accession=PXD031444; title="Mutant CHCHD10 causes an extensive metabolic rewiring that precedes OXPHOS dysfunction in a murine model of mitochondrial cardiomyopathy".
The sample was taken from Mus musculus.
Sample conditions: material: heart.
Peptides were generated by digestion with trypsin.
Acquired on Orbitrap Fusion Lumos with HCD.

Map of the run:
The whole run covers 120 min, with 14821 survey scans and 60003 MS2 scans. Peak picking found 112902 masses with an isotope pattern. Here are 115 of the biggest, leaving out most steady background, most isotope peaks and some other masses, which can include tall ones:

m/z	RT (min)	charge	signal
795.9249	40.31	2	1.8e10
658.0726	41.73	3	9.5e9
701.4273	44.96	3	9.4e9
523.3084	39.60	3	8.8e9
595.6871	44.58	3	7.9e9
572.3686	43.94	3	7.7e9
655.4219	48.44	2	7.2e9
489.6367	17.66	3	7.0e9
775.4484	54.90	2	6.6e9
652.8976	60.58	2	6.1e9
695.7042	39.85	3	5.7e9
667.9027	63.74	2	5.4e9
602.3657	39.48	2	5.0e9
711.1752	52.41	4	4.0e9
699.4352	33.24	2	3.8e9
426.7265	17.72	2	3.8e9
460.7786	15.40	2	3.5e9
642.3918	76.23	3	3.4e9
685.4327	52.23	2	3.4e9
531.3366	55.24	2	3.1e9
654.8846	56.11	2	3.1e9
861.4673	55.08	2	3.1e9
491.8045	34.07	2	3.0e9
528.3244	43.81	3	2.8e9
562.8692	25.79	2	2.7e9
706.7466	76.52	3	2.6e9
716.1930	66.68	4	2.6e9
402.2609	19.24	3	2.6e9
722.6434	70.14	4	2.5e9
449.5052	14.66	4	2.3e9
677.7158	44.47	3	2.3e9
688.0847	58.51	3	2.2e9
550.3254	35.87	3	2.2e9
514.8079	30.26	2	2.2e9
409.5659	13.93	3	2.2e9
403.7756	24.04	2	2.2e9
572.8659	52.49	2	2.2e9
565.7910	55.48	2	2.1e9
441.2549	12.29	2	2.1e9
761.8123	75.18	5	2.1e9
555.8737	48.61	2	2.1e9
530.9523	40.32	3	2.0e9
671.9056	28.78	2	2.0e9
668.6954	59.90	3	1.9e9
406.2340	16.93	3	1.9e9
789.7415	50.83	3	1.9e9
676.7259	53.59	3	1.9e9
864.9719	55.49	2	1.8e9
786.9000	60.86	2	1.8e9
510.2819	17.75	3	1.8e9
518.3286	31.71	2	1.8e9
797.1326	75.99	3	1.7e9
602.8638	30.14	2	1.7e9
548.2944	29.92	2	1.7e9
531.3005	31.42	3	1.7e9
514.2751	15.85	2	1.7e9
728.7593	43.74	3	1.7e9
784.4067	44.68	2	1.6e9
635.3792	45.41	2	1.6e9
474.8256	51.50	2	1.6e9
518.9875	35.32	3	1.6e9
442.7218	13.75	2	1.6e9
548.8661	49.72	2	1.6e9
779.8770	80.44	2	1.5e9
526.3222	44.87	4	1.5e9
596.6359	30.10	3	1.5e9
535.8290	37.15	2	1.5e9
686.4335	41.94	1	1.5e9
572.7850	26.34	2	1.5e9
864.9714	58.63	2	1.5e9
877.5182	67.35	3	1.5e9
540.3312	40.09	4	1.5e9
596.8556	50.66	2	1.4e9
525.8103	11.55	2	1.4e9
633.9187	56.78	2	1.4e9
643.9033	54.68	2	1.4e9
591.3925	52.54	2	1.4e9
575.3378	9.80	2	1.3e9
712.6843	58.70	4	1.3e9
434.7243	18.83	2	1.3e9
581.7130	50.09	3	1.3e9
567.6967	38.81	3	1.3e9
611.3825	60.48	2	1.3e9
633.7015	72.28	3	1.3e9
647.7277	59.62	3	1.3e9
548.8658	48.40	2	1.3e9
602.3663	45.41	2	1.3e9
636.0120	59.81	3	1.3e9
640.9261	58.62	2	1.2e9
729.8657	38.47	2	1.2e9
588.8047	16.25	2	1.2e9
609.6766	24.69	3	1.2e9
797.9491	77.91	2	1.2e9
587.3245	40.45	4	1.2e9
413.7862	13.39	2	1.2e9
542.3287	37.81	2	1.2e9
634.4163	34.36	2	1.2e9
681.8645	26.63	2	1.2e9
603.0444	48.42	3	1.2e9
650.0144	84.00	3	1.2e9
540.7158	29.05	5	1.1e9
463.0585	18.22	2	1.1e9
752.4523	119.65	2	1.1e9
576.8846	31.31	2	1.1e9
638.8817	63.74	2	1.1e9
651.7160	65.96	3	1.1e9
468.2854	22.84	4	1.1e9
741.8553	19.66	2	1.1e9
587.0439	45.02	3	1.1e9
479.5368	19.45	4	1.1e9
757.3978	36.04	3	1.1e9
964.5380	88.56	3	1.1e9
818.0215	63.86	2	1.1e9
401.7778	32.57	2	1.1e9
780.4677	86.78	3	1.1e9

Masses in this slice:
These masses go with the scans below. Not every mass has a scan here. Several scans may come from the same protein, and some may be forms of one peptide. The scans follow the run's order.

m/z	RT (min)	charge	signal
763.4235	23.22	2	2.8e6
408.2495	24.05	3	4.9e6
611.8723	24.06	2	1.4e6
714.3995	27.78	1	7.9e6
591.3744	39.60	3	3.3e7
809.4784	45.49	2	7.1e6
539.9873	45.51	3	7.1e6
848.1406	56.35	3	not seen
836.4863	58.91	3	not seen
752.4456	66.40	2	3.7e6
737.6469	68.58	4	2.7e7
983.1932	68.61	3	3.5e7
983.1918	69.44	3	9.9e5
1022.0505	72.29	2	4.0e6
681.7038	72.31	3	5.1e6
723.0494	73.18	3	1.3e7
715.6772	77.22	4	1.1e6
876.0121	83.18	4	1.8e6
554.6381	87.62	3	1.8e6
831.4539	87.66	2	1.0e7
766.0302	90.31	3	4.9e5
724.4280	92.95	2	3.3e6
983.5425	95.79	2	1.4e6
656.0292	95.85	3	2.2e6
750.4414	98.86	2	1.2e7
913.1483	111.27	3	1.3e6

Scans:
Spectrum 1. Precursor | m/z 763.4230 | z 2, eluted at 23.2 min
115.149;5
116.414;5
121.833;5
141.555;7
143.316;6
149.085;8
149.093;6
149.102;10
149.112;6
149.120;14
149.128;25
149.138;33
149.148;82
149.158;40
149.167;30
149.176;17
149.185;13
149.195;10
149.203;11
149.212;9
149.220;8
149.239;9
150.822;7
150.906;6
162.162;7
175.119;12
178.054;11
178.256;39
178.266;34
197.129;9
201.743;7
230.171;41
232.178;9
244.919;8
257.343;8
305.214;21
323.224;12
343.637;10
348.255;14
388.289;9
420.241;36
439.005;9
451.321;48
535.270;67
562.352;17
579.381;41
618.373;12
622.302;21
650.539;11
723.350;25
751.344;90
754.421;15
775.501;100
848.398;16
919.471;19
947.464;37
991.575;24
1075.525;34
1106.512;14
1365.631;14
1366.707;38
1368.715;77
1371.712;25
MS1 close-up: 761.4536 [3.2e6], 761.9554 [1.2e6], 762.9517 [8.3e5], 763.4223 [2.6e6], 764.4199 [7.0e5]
Proposed sequence: [+304.2071]-DDSEPVQK[+304.2071]
Posterior probability: 0.99
Lower-ranked matches: none close
From: Ras GTPase-activating protein-binding protein 1 (G3bp1, P97855)
What each peak is:
305.21 → whole tag
420.24 → b1
451.32 → y1
535.27 → b2
562.35 → y2-NH3
579.38 → y2
622.30 → b3
723.35 → a4
751.34 → b4
754.42 → p-H2O^2+
775.50 → y4
848.40 → b5
919.47 → a6
947.46 → b6
991.58 → y6
1075.53 → b7

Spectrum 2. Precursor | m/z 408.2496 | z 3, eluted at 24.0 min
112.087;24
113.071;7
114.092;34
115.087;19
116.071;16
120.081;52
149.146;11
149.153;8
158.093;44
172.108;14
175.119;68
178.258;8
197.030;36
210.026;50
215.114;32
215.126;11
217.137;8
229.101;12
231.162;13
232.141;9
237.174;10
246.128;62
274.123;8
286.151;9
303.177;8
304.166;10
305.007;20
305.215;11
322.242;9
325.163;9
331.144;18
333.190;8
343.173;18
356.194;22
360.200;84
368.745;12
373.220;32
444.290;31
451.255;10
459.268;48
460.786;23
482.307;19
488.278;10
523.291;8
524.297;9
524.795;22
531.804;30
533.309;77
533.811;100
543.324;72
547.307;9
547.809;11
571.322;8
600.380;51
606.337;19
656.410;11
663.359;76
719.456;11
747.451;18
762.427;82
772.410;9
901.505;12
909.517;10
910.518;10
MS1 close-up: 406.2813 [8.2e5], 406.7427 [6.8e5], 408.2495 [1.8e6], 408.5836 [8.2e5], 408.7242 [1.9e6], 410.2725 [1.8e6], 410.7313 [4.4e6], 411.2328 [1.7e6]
Proposed sequence: [+304.2071]-RVGFVGAGR
Posterior probability: 0.99
Lower-ranked matches: none close
From: Pyrroline-5-carboxylate reductase 3 (Pycr3, Q9DCC4)
What each peak is:
112.09 → R-NH3 immonium
120.08 → F immonium
158.09 → y1-NH3
175.12 → y1
215.11 → y2-NH3
231.16 → b1^2+
232.14 → y2
286.15 → y3-NH3
303.18 → y3
304.17 → internal VGF
305.22 → whole tag
343.17 → y4-NH3
360.20 → y4
459.27 → y5
460.79 → b6^2+
600.38 → b3-NH3
606.34 → y6
663.36 → y7
747.45 → b4-NH3
762.43 → y8

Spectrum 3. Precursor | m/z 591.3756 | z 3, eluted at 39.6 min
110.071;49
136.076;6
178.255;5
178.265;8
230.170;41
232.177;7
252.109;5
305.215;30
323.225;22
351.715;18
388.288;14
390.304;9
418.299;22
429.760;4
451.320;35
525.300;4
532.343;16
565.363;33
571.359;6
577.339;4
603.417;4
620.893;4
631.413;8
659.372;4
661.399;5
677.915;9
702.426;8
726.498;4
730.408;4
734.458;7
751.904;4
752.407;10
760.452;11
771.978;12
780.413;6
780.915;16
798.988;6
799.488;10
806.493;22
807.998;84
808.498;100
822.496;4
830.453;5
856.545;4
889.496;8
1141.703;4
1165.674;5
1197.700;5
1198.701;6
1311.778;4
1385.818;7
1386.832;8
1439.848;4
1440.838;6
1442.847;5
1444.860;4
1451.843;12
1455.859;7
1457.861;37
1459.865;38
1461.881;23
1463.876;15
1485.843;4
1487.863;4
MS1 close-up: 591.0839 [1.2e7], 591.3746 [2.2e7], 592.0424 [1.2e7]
Proposed sequence: [+304.2071]-LNVEEK[+304.2071]K[+304.2071]
Posterior probability: 0.99
Lower-ranked matches: none close
From: Ras GTPase-activating protein-binding protein 1 (G3bp1, P97855) (or a close relative)
What each peak is:
305.22 → whole tag
390.30 → a1
418.30 → b1
451.32 → y1
532.34 → b2
571.36 → y4^2+
603.42 → a3
620.89 → y5^2+
631.41 → b3
661.40 → b6^2+
677.92 → y6^2+
760.45 → b4
889.50 → b5
1141.70 → y4

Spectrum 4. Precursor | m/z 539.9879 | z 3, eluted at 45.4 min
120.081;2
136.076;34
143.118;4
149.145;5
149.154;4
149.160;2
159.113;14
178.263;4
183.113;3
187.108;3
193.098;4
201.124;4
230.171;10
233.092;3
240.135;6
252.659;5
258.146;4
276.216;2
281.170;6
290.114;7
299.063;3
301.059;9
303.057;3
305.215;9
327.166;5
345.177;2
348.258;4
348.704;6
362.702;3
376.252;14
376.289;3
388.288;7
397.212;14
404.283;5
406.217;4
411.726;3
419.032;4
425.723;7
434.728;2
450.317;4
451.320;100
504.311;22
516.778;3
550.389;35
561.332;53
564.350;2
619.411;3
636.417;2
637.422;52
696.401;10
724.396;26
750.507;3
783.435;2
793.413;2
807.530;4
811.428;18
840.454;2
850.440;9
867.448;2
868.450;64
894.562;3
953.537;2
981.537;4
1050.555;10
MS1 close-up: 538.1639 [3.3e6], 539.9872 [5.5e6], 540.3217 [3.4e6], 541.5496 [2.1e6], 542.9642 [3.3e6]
Proposed sequence: [+304.2071]-AQGYSGLSVK[+304.2071]
Posterior probability: 0.99
Lower-ranked matches: none close
From: Thrombospondin-1 (Thbs1, P35441)
What each peak is:
136.08 → Y immonium
159.11 → internal SV-CO
183.11 → internal LS-H2O
187.11 → internal SV
201.12 → internal LS
240.14 → internal SGL-H2O
258.15 → internal SGL
305.22 → whole tag
345.18 → internal SGLS
348.26 → a1
376.25 → b1
451.32 → y1
504.31 → b2
550.39 → y2
561.33 → b3
619.41 → y3-H2O
637.42 → y3
696.40 → a4
724.40 → b4
750.51 → y4
783.44 → a5
793.41 → b5-H2O
807.53 → y5
811.43 → b5
840.45 → a6
850.44 → b6-H2O
868.45 → b6
894.56 → y6
953.54 → a7
981.54 → b7
1050.56 → b8-H2O

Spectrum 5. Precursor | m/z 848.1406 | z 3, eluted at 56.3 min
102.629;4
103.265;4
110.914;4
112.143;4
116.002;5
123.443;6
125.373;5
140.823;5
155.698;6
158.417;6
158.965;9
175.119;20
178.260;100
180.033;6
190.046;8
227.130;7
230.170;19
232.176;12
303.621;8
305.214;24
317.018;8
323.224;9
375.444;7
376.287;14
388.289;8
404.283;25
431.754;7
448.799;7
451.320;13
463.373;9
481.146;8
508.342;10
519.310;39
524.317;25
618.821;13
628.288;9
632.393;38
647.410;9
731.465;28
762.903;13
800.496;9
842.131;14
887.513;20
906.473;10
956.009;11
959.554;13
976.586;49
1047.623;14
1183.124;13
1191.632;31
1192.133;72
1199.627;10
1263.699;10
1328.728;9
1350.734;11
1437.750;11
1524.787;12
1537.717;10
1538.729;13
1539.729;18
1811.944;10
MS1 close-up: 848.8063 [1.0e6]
Proposed sequence: [+304.2071]-VDLVSSLSSSSEAPSQGK[+304.2071]R
Posterior probability: 0.99
Lower-ranked matches: none close
From: Enoyl-CoA delta isomerase 2 (Eci2, Q9WUR2) (or a close relative)
What each peak is:
175.12 → y1
305.21 → whole tag
376.29 → a1
404.28 → b1
431.75 → y5-NH3^2+
519.31 → b2
524.32 → y7^2+
632.39 → b3
647.41 → y3-NH3
731.47 → b4
762.90 → y12^2+
842.13 → p-H2O^3+
887.51 → b6-H2O
906.47 → y15^2+
956.01 → y16^2+
959.55 → y6-NH3
976.59 → y6
1047.62 → y7
1263.70 → y9
1350.73 → y10
1437.75 → y11
1524.79 → y12
1811.94 → y15

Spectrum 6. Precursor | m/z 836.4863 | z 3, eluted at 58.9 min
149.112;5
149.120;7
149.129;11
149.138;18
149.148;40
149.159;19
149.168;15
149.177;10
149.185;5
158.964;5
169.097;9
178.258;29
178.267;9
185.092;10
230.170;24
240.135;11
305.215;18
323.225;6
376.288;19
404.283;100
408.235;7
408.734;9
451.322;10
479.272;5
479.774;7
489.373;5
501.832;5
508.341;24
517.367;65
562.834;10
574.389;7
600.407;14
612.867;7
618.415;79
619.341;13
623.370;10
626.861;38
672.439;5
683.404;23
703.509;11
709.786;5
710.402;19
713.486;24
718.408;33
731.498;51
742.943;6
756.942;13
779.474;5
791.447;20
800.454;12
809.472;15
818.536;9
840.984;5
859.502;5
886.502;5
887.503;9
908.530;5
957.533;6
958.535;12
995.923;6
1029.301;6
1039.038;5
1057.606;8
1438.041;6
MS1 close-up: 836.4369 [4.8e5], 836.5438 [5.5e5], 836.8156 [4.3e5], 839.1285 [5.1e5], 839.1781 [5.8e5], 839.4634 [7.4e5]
Proposed sequence: [+304.2071]-K[+304.2071]DNTGQIFSVVSN[+0.9840]GK[+304.2071]
Posterior probability: 0.99
Lower-ranked matches: none close
From: Thrombospondin-1 (Thbs1, P35441)
What each peak is:
305.22 → whole tag
451.32 → y1
508.34 → y2
562.83 → b5^2+
623.37 → y3
626.86 → b6^2+
683.40 → b7^2+
710.40 → y4
756.94 → b8^2+
800.45 → b9^2+
809.47 → y5
840.98 → b10-H2O^2+
908.53 → y6

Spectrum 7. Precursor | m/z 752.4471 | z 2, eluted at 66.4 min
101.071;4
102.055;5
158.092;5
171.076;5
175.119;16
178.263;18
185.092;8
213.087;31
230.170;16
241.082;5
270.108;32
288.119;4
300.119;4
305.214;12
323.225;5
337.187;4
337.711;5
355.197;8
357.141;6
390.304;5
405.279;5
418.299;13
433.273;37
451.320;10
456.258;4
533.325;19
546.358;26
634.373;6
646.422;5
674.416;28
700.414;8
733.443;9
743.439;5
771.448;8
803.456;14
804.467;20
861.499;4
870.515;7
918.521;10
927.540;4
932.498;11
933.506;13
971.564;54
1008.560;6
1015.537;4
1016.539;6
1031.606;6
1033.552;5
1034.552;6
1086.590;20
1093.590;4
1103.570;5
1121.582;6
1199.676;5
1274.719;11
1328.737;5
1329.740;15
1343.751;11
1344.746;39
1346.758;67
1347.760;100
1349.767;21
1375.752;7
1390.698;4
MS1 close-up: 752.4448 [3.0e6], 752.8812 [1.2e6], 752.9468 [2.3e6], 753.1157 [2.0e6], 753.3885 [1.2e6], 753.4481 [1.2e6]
Proposed sequence: [+304.2071]-LDTVAGGLQGLR
Posterior probability: 0.99
Lower-ranked matches: none close
From: EMILIN-1 (Emilin1, Q99K41)
What each peak is:
101.07 → Q immonium
158.09 → y1-NH3
175.12 → y1
305.21 → whole tag
390.30 → a1
418.30 → b1
456.26 → y4-NH3
533.33 → b2
634.37 → b3
700.41 → y7
733.44 → b4
743.44 → p-H2O^2+
771.45 → y8
861.50 → b6
870.52 → y9
918.52 → b7
971.56 → y10
1031.61 → b8
1086.59 → y11

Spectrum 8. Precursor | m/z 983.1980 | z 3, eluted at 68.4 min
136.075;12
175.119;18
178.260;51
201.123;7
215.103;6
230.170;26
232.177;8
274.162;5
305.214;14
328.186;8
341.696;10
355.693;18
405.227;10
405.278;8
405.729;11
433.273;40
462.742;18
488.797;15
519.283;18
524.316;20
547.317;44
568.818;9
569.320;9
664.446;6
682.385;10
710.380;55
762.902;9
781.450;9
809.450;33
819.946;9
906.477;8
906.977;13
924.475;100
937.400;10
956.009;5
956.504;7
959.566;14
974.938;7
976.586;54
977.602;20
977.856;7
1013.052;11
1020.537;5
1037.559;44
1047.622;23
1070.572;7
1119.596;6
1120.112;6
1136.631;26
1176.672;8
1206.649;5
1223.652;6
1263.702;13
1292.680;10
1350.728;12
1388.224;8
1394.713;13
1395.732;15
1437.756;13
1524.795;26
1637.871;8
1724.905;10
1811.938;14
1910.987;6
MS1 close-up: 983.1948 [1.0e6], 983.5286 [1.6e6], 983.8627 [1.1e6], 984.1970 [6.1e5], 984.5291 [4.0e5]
Compared with scan 5, this peptide measures about 405.17 Da heavier. Shared peaks include that scan's y9, y10, y11, y12, y12^2+, y15, y15^2+ and y16^2+. Shifted by that mass: that scan's b1 to 809.45 (b4 here), b2 to 924.48 (b5 here), b3 to 1037.56 (b6 here), b4 to 1136.63 (b7 here).
Proposed sequence: [+304.2071]-QNYVDLVSSLSSSSEAPSQGK[+304.2071]R
Posterior probability: 0.99
Lower-ranked matches: none close
From: Enoyl-CoA delta isomerase 2 (Eci2, Q9WUR2)
What each peak is:
136.08 → Y immonium
175.12 → y1
201.12 → internal SL
215.10 → internal VD
305.21 → whole tag
328.19 → internal VDL
405.28 → a1
433.27 → b1
488.80 → y6^2+
524.32 → y7^2+
547.32 → b2
664.45 → y3
682.39 → a3
710.38 → b3
762.90 → y12^2+
781.45 → a4
809.45 → b4
906.48 → y15^2+
906.98 → y15^2+ isotope
924.48 → b5
956.01 → y16^2+
956.50 → y16^2+ isotope
959.57 → y6-NH3
976.59 → y6
1020.54 → b6-NH3
1037.56 → b6
1047.62 → y7
1119.60 → y19^2+
1136.63 → b7
1176.67 → y8
1223.65 → b8
1263.70 → y9
1292.68 → b9-H2O
1350.73 → y10
1437.76 → y11
1524.80 → y12
1637.87 → y13
1724.91 → y14
1811.94 → y15

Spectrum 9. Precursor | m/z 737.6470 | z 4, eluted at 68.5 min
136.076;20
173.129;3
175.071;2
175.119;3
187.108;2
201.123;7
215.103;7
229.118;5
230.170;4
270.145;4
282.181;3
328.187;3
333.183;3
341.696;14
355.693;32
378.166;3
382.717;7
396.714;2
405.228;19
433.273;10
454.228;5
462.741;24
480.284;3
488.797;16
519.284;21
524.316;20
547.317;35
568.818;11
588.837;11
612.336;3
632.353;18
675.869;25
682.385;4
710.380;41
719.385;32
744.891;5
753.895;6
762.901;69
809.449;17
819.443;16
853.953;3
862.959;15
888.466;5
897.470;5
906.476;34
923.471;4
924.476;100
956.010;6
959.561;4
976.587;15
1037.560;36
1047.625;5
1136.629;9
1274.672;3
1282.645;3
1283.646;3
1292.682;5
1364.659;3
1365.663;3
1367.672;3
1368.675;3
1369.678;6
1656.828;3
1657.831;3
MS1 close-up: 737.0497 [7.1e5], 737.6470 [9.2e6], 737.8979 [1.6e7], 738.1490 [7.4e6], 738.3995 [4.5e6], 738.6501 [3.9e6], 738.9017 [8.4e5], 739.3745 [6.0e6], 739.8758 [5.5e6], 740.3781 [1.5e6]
The same neutral mass as scan 8, at another charge and at about the same time. Recurring here: that scan's y1, y6, y6^2+, y7, y7^2+, y12^2+, y15^2+ and y16^2+.
Proposed sequence: [+304.2071]-QNYVDLVSSLSSSSEAPSQGK[+304.2071]R
Posterior probability: 0.99
Lower-ranked matches: none close
From: Enoyl-CoA delta isomerase 2 (Eci2, Q9WUR2)
What each peak is:
136.08 → Y immonium
173.13 → internal SL-CO
175.07 → internal SS
175.12 → y1
187.11 → internal VS
201.12 → internal SL
215.10 → internal VD
229.12 → internal DL
328.19 → internal VDL
378.17 → internal YVD
433.27 → b1
480.28 → y6-NH3^2+
488.80 → y6^2+
524.32 → y7^2+
547.32 → b2
588.84 → y8^2+
632.35 → y9^2+
675.87 → y10^2+
682.39 → a3
710.38 → b3
719.39 → y11^2+
753.90 → y12-H2O^2+
762.90 → y12^2+
809.45 → b4
819.44 → y13^2+
853.95 → y14-H2O^2+
862.96 → y14^2+
897.47 → y15-H2O^2+
906.48 → y15^2+
924.48 → b5
956.01 → y16^2+
959.56 → y6-NH3
976.59 → y6
1037.56 → b6
1047.63 → y7
1136.63 → b7
1292.68 → b9-H2O

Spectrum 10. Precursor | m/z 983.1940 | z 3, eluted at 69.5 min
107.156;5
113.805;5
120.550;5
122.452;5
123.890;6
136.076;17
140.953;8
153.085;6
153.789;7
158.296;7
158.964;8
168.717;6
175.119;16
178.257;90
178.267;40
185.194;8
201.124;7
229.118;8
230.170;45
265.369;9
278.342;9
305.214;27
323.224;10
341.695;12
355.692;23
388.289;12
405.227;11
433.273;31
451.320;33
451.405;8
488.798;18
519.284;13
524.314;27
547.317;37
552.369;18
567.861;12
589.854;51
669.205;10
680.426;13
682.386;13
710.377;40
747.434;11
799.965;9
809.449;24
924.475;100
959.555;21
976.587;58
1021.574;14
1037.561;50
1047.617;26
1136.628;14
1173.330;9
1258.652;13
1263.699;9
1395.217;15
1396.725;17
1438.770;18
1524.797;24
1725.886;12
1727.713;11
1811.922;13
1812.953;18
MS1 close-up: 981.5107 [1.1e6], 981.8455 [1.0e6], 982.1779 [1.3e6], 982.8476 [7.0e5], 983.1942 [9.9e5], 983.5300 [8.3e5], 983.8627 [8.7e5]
Same neutral mass as scan 9, in a different charge state. The peaks in common include that scan's b5, b6, b7, y1, y6, y6^2+, y7 and y7^2+.
Proposed sequence: [+304.2071]-QNYVDLVSSLSSSSEAPSQGK[+304.2071]R
Posterior probability: 0.99
Lower-ranked matches: none close
From: Enoyl-CoA delta isomerase 2 (Eci2, Q9WUR2)
What each peak is:
136.08 → Y immonium
175.12 → y1
201.12 → internal SL
229.12 → internal DL
305.21 → whole tag
433.27 → b1
488.80 → y6^2+
524.31 → y7^2+
547.32 → b2
682.39 → a3
710.38 → b3
809.45 → b4
924.48 → b5
959.56 → y6-NH3
976.59 → y6
1037.56 → b6
1047.62 → y7
1136.63 → b7
1263.70 → y9
1524.80 → y12

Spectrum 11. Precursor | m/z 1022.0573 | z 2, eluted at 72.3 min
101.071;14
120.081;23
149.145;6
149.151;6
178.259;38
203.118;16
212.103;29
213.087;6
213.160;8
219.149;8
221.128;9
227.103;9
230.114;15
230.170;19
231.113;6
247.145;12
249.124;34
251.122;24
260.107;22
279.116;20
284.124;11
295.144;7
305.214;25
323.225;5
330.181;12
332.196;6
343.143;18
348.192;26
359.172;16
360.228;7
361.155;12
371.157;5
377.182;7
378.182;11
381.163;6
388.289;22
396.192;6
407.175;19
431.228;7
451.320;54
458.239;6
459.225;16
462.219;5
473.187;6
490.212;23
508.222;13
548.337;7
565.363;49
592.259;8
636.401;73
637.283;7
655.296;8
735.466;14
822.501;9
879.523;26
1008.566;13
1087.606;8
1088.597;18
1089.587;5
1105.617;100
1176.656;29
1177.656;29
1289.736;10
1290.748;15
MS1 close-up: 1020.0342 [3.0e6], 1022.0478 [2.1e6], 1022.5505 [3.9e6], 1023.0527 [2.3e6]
Proposed sequence: FMQTFVLAPEGSVANK[+304.2071]
Posterior probability: 0.90
Lower-ranked matches: none close
From: Ras GTPase-activating protein-binding protein 1 (G3bp1, P97855)
What each peak is:
101.07 → Q immonium
120.08 → F immonium
212.10 → internal QT-H2O
213.16 → internal VL
219.15 → internal FV-CO
221.13 → internal TF-CO
227.10 → internal PE
230.11 → internal QT
231.11 → internal TF-H2O
247.15 → internal FV
249.12 → internal TF
251.12 → a2
260.11 → internal MQ
279.12 → b2
284.12 → internal PEG
305.21 → whole tag
330.18 → internal TFV-H2O
343.14 → internal MQT-H2O
348.19 → internal TFV
359.17 → internal QTF-H2O
360.23 → internal FVL
361.16 → internal MQT
371.16 → internal PEGS
377.18 → internal QTF
407.18 → b3
451.32 → y1
490.21 → b4-H2O
508.22 → b4
548.34 → y2-NH3
565.36 → y2
636.40 → y3
637.28 → b5-H2O
655.30 → b5
735.47 → y4
822.50 → y5
879.52 → y6
1008.57 → y7
1087.61 → y8-H2O
1088.60 → y8-NH3
1105.62 → y8
1176.66 → y9
1177.66 → y9 isotope
1289.74 → y10
1290.75 → y10 isotope

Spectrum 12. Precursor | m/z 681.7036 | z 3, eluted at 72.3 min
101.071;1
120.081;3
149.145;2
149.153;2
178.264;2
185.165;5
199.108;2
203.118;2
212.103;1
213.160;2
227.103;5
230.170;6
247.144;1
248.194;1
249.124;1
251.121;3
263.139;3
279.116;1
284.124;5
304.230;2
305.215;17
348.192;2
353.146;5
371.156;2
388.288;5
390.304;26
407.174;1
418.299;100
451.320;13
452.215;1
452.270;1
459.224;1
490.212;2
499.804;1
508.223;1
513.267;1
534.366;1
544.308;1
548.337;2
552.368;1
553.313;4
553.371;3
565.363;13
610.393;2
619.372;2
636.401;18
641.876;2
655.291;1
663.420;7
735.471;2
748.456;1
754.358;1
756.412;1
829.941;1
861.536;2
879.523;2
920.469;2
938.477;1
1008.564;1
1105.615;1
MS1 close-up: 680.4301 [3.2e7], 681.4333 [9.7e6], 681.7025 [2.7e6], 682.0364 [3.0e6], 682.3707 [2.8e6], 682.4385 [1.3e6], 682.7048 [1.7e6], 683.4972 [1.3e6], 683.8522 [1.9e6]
Same neutral mass as scan 11, at another charge and at about the same time. Recurring here: scan 11's b5, y1, y2, y3, y4, y6, y7 and y8.
Proposed sequence: FMQTFVLAPEGSVANK[+304.2071]
Posterior probability: 0.99
Lower-ranked matches: none close
From: Ras GTPase-activating protein-binding protein 1 (G3bp1, P97855)
What each peak is:
101.07 → Q immonium
120.08 → F immonium
251.12 → a2
279.12 → b2
284.12 → internal PEG
305.22 → whole tag
348.19 → internal TFV
371.16 → internal PEGS
407.17 → b3
451.32 → y1
490.21 → b4-H2O
508.22 → b4
544.31 → y8-H2O^2+
548.34 → y2-NH3
553.31 → y8^2+
565.36 → y2
619.37 → y3-NH3
636.40 → y3
655.29 → b5
735.47 → y4
754.36 → b6
879.52 → y6
920.47 → b8-H2O
938.48 → b8
1008.56 → y7
1105.62 → y8

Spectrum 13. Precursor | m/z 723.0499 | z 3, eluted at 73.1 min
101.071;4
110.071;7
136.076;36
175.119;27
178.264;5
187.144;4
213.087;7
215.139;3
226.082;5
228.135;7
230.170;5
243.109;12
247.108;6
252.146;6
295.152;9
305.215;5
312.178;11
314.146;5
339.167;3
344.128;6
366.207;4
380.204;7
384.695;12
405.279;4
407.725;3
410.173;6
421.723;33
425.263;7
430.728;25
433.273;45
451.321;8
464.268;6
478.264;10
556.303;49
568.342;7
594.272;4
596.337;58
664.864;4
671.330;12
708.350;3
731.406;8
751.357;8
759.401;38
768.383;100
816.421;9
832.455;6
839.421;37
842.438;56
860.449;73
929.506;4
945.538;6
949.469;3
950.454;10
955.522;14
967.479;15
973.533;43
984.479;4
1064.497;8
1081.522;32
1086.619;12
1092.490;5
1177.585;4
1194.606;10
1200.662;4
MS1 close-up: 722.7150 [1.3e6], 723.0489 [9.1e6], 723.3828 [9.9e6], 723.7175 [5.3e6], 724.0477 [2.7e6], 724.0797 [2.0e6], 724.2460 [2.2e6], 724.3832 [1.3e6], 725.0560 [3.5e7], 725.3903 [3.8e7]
Proposed sequence: [+304.2071]-QYYTLLNQAPDMLHR
Posterior probability: 0.99
Lower-ranked matches: none close
From: Ras GTPase-activating protein-binding protein 1 (G3bp1, P97855)
What each peak is:
101.07 → Q immonium
110.07 → H immonium
136.08 → Y immonium
175.12 → y1
187.14 → internal TL-CO
213.09 → internal PD
215.14 → internal TL
228.14 → internal LN
243.11 → internal NQ
295.15 → y2-NH3
305.22 → whole tag
312.18 → y2
314.15 → internal NQA
344.13 → internal PDM
384.70 → y6^2+
405.28 → a1
425.26 → y3
433.27 → b1
556.30 → y4
568.34 → a2
594.27 → internal PDMLH
596.34 → b2
671.33 → y5
731.41 → a3
751.36 → y6-NH3
759.40 → b3
768.38 → y6
832.46 → a4
839.42 → y7
842.44 → b4-H2O
860.45 → b4
945.54 → a5
949.47 → y8-H2O
950.45 → y8-NH3
955.52 → b5-H2O
967.48 → y8
973.53 → b5
1064.50 → y9-NH3
1081.52 → y9
1086.62 → b6
1177.59 → y10-NH3
1194.61 → y10
1200.66 → b7

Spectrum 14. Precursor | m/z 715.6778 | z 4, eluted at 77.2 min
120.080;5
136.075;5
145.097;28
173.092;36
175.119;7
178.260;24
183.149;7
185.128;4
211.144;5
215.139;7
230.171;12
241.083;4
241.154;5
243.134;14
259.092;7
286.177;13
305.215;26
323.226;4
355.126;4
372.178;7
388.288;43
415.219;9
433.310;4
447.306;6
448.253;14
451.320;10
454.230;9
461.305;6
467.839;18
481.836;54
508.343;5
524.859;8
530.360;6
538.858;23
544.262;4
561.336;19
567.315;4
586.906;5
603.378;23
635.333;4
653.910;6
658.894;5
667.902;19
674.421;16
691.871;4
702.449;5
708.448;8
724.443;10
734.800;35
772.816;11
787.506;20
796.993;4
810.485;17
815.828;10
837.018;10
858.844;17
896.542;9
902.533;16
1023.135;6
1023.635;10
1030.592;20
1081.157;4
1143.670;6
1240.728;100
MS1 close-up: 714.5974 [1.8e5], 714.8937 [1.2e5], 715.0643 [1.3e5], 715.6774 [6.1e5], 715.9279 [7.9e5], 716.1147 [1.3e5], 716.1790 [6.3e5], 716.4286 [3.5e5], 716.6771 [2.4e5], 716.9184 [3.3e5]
Proposed sequence: TALEENPK[+304.2071]K[+304.2071]PIQDLLLSSVR
Posterior probability: 0.99
Lower-ranked matches: none close
From: Phosducin-like protein 3 (Pdcl3, Q8BVF2)
What each peak is:
145.10 → a2
173.09 → b2
175.12 → y1
183.15 → internal PI-CO
185.13 → internal AL
211.14 → internal PI
215.14 → internal LE-CO
241.08 → internal EE-H2O
243.13 → internal LE
259.09 → internal EE
286.18 → b3
305.22 → whole tag
372.18 → internal LEE
415.22 → b4
448.25 → y4
454.23 → internal PIQD
530.36 → internal PK[+304.2071]
544.26 → b5
561.34 → y5
567.32 → internal PIQDL
674.42 → y6
702.45 → y13^3+
734.80 → y14^3+
772.82 → y15^3+
787.51 → y7
810.49 → b9^2+
815.83 → y16^3+
837.02 → y12^2+
858.84 → y17^3+
896.54 → y18^3+
902.53 → y8
1030.59 → y9
1143.67 → y10
1240.73 → y11

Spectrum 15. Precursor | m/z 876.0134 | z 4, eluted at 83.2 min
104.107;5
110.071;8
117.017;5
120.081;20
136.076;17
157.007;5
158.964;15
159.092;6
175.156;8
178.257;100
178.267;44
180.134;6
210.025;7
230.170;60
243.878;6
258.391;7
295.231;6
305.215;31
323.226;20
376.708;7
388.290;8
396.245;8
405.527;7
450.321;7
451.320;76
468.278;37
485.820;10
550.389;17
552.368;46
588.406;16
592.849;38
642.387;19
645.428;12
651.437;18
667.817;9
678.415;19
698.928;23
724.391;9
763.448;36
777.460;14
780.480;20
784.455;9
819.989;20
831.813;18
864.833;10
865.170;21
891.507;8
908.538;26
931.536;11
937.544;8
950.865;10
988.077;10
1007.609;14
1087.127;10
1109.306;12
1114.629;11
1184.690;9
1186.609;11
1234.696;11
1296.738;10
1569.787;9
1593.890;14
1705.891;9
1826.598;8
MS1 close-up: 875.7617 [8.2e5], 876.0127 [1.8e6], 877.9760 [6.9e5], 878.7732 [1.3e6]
Proposed sequence: [+304.2071]-NK[+304.2071]FGEVLEISGK[+304.2071]DYVQEVTK[+304.2071] at M+1
Posterior probability: 0.99
Lower-ranked matches: none close
From: Phosducin-like protein 3 (Pdcl3, Q8BVF2)
What each peak is:
120.08 → F immonium
136.08 → Y immonium
305.22 → whole tag
451.32 → y1
552.37 → y2
592.85 → b5^2+
642.39 → b6^2+
651.44 → y3
698.93 → b7^2+
763.45 → b8^2+
777.46 → b13^3+
780.48 → y4
819.99 → b9^2+
831.81 → b14^3+
864.83 → b15^3+
865.17 → b15^3+ isotope
891.51 → y5-NH3
908.54 → y5
931.54 → y11^2+
988.08 → y12^2+
1007.61 → y6
1184.69 → b5
1296.74 → b15^2+

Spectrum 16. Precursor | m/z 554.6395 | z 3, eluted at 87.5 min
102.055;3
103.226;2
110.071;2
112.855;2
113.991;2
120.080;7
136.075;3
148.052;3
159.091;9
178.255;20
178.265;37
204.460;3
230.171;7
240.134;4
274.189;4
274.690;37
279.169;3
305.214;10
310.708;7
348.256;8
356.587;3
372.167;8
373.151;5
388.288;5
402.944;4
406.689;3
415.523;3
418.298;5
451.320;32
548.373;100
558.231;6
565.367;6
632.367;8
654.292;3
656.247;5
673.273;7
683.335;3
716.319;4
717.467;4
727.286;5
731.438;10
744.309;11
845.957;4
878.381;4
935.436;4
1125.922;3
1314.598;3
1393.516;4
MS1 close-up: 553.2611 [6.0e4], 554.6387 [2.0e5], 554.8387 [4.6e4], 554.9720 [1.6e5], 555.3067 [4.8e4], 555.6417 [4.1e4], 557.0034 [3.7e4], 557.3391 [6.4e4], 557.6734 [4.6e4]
Proposed sequence: WDAWNALGSLPK[+304.2071]
Posterior probability: 0.75
Lower-ranked matches: other (0.25)
From: Enoyl-CoA delta isomerase 2 (Eci2, Q9WUR2), if the peptide is right
What each peak is:
159.09 → W immonium
274.69 → y2^2+
305.21 → whole tag
372.17 → internal AWN
373.15 → b3
451.32 → y1
548.37 → y2
656.25 → b5-NH3
673.27 → b5
716.32 → a6
727.29 → b6-NH3
744.31 → b6

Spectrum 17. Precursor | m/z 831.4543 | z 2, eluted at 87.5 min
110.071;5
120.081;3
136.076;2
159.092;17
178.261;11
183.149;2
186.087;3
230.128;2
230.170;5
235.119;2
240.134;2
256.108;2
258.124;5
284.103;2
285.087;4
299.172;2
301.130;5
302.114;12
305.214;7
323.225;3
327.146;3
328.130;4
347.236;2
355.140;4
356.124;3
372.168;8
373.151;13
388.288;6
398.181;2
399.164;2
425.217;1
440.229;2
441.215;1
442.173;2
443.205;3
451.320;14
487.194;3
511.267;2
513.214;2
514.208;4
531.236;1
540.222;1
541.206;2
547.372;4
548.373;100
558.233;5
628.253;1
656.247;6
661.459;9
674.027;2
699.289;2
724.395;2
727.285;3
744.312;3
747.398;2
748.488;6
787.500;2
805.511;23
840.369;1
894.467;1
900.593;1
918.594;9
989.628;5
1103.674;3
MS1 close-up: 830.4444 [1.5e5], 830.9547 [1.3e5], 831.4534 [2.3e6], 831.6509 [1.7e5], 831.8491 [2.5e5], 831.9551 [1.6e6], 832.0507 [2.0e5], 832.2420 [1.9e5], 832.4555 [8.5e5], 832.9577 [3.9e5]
Proposed sequence: WDAWNALGSLPK[+304.2071]
Posterior probability: 0.99
Lower-ranked matches: none close
From: Enoyl-CoA delta isomerase 2 (Eci2, Q9WUR2)
What each peak is:
159.09 → W immonium
186.09 → internal NA
230.13 → internal AW-CO
258.12 → internal AW
284.10 → b2-H2O
299.17 → internal NAL
301.13 → internal WN
302.11 → b2
305.21 → whole tag
355.14 → b3-H2O
372.17 → internal AWN
373.15 → b3
443.21 → internal AWNA
451.32 → y1
487.19 → internal DAWN
548.37 → y2
656.25 → b5-NH3
661.46 → y3
727.29 → b6-NH3
744.31 → b6
748.49 → y4
787.50 → y5-H2O
805.51 → y5
840.37 → b7-NH3
918.59 → y6
989.63 → y7
1103.67 → y8

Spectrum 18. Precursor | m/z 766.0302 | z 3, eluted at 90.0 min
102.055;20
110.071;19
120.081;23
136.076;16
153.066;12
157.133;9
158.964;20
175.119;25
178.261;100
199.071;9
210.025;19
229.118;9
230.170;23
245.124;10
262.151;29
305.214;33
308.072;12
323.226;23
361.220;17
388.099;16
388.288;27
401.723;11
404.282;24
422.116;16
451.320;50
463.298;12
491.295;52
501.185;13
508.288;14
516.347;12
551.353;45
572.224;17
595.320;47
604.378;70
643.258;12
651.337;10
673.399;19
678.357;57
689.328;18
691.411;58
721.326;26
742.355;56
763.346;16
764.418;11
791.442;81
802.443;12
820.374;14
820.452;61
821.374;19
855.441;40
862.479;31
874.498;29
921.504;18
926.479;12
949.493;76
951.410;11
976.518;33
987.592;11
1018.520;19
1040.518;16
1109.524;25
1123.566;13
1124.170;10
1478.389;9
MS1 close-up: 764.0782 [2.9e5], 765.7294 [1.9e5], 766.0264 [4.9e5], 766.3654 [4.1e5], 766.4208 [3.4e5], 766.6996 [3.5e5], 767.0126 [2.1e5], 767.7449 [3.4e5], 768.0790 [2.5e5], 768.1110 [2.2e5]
Proposed sequence: [+304.2071]-WLSEEC[+57.0215]M[+15.9949]NAIM[+15.9949]SFVSR
Posterior probability: 0.99
Lower-ranked matches: none close
From: Enoyl-CoA delta isomerase 2 (Eci2, Q9WUR2)
What each peak is:
102.06 → E immonium
120.08 → F immonium
175.12 → y1
245.12 → y2-NH3
262.15 → y2
305.21 → whole tag
308.07 → internal C[+57.0215]M[+15.9949]
361.22 → y3
422.12 → internal C[+57.0215]M[+15.9949]N
463.30 → a1
491.30 → b1
508.29 → y4
595.32 → y5
604.38 → b2
673.40 → b3-H2O
678.36 → y6-CH4SO
691.41 → b3
742.36 → y6
791.44 → y7-CH4SO
802.44 → b4-H2O
820.45 → b4
855.44 → y7
862.48 → y8-CH4SO
921.50 → a5
926.48 → y8
949.49 → b5
976.52 → y9-CH4SO
1040.52 → y9
1109.52 → b6

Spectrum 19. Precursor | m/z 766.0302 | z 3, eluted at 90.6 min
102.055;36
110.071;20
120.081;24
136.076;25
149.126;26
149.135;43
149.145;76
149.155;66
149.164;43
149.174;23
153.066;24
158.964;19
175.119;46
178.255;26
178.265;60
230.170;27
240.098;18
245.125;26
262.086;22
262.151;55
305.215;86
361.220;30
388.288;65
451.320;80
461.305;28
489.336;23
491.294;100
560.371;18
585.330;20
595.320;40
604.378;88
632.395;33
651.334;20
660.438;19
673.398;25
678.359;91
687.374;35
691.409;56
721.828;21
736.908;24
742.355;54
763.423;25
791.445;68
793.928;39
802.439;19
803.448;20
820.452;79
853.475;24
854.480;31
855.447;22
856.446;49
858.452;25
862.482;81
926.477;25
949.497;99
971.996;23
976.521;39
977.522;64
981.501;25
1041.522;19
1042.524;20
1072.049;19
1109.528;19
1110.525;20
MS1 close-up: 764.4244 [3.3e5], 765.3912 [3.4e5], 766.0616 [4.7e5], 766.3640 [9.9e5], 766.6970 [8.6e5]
Same precursor as scan 18. The peaks in common include that scan's b6, y1, y2, y3, y5, y6, y7 and y8.
Proposed sequence: [+304.2071]-WLSEEC[+57.0215]M[+15.9949]NAIM[+15.9949]SFVSR
Posterior probability: 0.99
Lower-ranked matches: none close
From: Enoyl-CoA delta isomerase 2 (Eci2, Q9WUR2)
What each peak is:
102.06 → E immonium
120.08 → F immonium
175.12 → y1
245.13 → y2-NH3
262.15 → y2
305.22 → whole tag
361.22 → y3
491.29 → b1
595.32 → y5
604.38 → b2
673.40 → b3-H2O
678.36 → y6-CH4SO
691.41 → b3
742.36 → y6
791.45 → y7-CH4SO
802.44 → b4-H2O
820.45 → b4
855.45 → y7
862.48 → y8-CH4SO
926.48 → y8
949.50 → b5
976.52 → y9-CH4SO
1109.53 → b6
1110.53 → b6 isotope

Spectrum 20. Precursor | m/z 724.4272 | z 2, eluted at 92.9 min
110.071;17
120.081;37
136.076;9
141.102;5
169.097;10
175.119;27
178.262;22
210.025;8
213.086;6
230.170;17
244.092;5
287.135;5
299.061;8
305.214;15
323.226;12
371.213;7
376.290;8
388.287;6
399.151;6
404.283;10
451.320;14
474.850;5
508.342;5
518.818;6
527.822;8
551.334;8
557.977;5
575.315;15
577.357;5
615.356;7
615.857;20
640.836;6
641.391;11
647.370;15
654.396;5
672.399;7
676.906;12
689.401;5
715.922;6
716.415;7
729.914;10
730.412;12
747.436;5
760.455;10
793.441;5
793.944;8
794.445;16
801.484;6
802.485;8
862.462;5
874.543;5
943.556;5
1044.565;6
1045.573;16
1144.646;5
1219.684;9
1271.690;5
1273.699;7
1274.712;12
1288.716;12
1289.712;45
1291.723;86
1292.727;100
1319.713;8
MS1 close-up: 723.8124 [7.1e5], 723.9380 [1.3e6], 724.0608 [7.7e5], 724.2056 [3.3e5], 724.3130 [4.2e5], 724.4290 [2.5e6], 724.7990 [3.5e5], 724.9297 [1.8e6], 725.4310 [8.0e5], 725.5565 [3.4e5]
Proposed sequence: [+304.2071]-VNEILSALER
Posterior probability: 0.90
Lower-ranked matches: none close
From: EMILIN-1 (Emilin1, Q99K41)
What each peak is:
175.12 → y1
287.14 → y2-NH3
305.21 → whole tag
376.29 → a1
404.28 → b1
575.32 → y5
647.37 → b3
760.46 → b4
801.48 → y7
1044.57 → y9

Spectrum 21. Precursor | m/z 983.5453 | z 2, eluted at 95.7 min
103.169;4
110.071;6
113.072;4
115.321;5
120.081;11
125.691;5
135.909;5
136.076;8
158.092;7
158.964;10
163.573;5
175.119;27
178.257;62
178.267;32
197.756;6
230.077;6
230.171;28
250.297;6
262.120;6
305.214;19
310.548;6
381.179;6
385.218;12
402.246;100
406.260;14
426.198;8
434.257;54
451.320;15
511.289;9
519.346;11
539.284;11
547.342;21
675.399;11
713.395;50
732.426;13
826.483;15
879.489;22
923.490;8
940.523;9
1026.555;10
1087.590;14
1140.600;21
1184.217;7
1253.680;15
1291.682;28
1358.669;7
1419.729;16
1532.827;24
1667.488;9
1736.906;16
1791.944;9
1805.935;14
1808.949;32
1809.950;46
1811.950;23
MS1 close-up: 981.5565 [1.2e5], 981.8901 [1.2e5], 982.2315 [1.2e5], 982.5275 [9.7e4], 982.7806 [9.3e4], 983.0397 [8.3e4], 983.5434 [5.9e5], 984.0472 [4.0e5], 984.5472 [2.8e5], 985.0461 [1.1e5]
Proposed sequence: [+304.2071]-EIQGFFNIPVDNLR
Posterior probability: 0.99
Lower-ranked matches: none close
From: Phosphoribosyl pyrophosphate synthase-associated protein 2 (Prpsap2, Q8R574)
What each peak is:
120.08 → F immonium
158.09 → y1-NH3
175.12 → y1
230.08 → internal DN
262.12 → internal FN
305.21 → whole tag
385.22 → y3-NH3
402.25 → y3
406.26 → a1
426.20 → internal PVDN
434.26 → b1
519.35 → a2
539.28 → internal PVDNL
547.34 → b2
675.40 → b3
713.40 → y6
732.43 → b4
826.48 → y7
879.49 → b5
923.49 → y8-NH3
940.52 → y8
1026.56 → b6
1087.59 → y9
1140.60 → b7
1253.68 → b8
1291.68 → y11
1419.73 → y12
1532.83 → y13

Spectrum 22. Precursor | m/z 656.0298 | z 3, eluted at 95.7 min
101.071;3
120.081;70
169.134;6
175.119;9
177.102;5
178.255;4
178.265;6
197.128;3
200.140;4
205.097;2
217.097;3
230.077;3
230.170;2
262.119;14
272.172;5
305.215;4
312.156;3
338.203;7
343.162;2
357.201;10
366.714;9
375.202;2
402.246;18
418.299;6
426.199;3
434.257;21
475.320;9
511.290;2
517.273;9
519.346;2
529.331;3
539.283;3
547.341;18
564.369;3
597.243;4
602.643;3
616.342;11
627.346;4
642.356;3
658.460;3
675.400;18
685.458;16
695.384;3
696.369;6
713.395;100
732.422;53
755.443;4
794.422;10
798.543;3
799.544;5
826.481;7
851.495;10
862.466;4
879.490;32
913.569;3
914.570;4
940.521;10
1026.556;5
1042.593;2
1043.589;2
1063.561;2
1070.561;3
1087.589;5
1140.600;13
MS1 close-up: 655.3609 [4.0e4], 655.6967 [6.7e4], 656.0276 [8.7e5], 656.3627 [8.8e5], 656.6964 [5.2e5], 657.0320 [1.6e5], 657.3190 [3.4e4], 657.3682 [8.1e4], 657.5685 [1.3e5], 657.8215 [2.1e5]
The same neutral mass as scan 21, at another charge and at about the same time. The peaks in common include scan 21's b6, b7, y1, y3, y6, y7, y8 and y9.
Proposed sequence: [+304.2071]-EIQGFFNIPVDNLR
Posterior probability: 0.99
Lower-ranked matches: none close
From: Phosphoribosyl pyrophosphate synthase-associated protein 2 (Prpsap2, Q8R574)
What each peak is:
101.07 → Q immonium
120.08 → F immonium
169.13 → internal PV-CO
175.12 → y1
177.10 → internal GF-CO
197.13 → internal PV
205.10 → internal GF
230.08 → internal DN
262.12 → internal FN
305.22 → whole tag
312.16 → internal PVD
343.16 → internal DNL
357.20 → y6^2+
375.20 → internal FNI
402.25 → y3
426.20 → internal PVDN
434.26 → b1
517.27 → y4
519.35 → a2
529.33 → b2-H2O
539.28 → internal PVDNL
547.34 → b2
616.34 → y5
675.40 → b3
695.38 → y6-H2O
696.37 → y6-NH3
713.40 → y6
732.42 → b4
826.48 → y7
851.50 → a5
862.47 → b5-NH3
879.49 → b5
940.52 → y8
1026.56 → b6
1070.56 → y9-NH3
1087.59 → y9
1140.60 → b7

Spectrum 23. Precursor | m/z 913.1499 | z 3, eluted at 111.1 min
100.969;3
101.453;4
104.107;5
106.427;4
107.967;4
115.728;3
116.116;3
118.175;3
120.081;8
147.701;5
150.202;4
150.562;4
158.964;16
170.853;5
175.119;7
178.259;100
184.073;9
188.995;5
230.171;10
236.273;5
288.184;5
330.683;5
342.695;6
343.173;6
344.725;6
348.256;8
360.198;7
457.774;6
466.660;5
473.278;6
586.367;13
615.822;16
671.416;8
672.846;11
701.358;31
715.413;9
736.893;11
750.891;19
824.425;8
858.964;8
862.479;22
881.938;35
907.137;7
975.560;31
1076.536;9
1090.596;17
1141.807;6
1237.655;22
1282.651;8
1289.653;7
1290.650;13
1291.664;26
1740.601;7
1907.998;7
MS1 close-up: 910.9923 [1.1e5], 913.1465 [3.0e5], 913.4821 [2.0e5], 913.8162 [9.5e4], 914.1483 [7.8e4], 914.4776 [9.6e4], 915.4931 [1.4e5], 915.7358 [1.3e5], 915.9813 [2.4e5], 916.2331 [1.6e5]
Proposed sequence: [+304.2071]-NRIPESGGDNGVFDIFELIGGAR
Posterior probability: 0.99
Lower-ranked matches: none close
From: Thrombospondin-1 (Thbs1, P35441)
What each peak is:
120.08 → F immonium
175.12 → y1
288.18 → b2^2+
343.17 → y4-NH3
344.73 → b3^2+
360.20 → y4
457.77 → b5^2+
586.37 → y6
615.82 → b9^2+
671.42 → b3-NH3
672.85 → b10^2+
701.36 → b11^2+
715.41 → y7
750.89 → b12^2+
824.43 → b13^2+
862.48 → y8
881.94 → b14^2+
907.14 → p-H2O^3+
975.56 → y9
1076.54 → b17^2+
1090.60 → y10
1237.66 → y11

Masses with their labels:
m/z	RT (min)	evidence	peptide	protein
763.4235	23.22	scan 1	[+304.2071]-DDSEPVQK[+304.2071]	G3bp1
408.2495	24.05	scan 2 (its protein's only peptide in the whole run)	[+304.2071]-RVGFVGAGR	Pycr3 (rests on one peptide)
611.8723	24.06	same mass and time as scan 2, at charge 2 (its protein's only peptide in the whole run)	[+304.2071]-RVGFVGAGR	Pycr3 (rests on one peptide)
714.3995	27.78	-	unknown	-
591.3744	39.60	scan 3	[+304.2071]-LNVEEK[+304.2071]K[+304.2071]	G3bp1 (or a close relative)
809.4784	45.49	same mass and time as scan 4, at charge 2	[+304.2071]-AQGYSGLSVK[+304.2071]	Thbs1
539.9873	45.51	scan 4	[+304.2071]-AQGYSGLSVK[+304.2071]	Thbs1
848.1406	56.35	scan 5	[+304.2071]-VDLVSSLSSSSEAPSQGK[+304.2071]R	Eci2 (or a close relative)
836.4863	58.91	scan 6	[+304.2071]-K[+304.2071]DNTGQIFSVVSN[+0.9840]GK[+304.2071]	Thbs1
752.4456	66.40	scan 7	[+304.2071]-LDTVAGGLQGLR	Emilin1
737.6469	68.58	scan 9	[+304.2071]-QNYVDLVSSLSSSSEAPSQGK[+304.2071]R	Eci2
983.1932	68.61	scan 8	[+304.2071]-QNYVDLVSSLSSSSEAPSQGK[+304.2071]R	Eci2
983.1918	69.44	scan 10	[+304.2071]-QNYVDLVSSLSSSSEAPSQGK[+304.2071]R	Eci2
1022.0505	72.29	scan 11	FMQTFVLAPEGSVANK[+304.2071]	G3bp1
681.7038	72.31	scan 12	FMQTFVLAPEGSVANK[+304.2071]	G3bp1
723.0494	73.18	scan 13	[+304.2071]-QYYTLLNQAPDMLHR	G3bp1
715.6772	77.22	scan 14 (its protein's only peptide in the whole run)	TALEENPK[+304.2071]K[+304.2071]PIQDLLLSSVR	Pdcl3 (rests on one peptide)
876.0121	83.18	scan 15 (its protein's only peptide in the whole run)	[+304.2071]-NK[+304.2071]FGEVLEISGK[+304.2071]DYVQEVTK[+304.2071] at M+1	Pdcl3 (rests on one peptide)
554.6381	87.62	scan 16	WDAWNALGSLPK[+304.2071] (uncertain)	Eci2, if the peptide is right
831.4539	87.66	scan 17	WDAWNALGSLPK[+304.2071]	Eci2
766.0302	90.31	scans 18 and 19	[+304.2071]-WLSEEC[+57.0215]M[+15.9949]NAIM[+15.9949]SFVSR	Eci2
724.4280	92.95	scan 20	[+304.2071]-VNEILSALER	Emilin1
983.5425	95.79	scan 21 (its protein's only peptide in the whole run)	[+304.2071]-EIQGFFNIPVDNLR	Prpsap2 (rests on one peptide)
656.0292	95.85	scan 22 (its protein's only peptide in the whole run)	[+304.2071]-EIQGFFNIPVDNLR	Prpsap2 (rests on one peptide)
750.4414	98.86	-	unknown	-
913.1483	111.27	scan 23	[+304.2071]-NRIPESGGDNGVFDIFELIGGAR	Thbs1

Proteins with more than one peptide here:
- Scans 1, 3, 11, 12 and 13: 4 peptides of Ras GTPase-activating protein-binding protein 1 (G3bp1, P97855). These scans cover residues 18-32, 108-123, 384-391 and 406-412 of its 465 residues. 1 of the peptides could also come from a close relative.
- Scans 4, 6 and 23: 3 peptides of Thrombospondin-1 (Thbs1, P35441). These scans cover residues 19-41, 110-124 and 1055-1064 of its 1170 residues.
- Scans 5, 8, 9, 10, 17, 18 and 19: 4 peptides of Enoyl-CoA delta isomerase 2 (Eci2, Q9WUR2). These scans cover residues 91-102, 107-128 and 372-387 of its 391 residues. 1 of the peptides could also come from a close relative. Scan 16 may belong here too.
- Scans 7 and 20: 2 peptides of EMILIN-1 (Emilin1, Q99K41). These scans cover residues 494-503 and 738-749 of its 1017 residues.
- Scans 14 and 15: 2 peptides of Phosducin-like protein 3 (Pdcl3, Q8BVF2). These scans cover residues 90-109 and 207-226 of its 240 residues.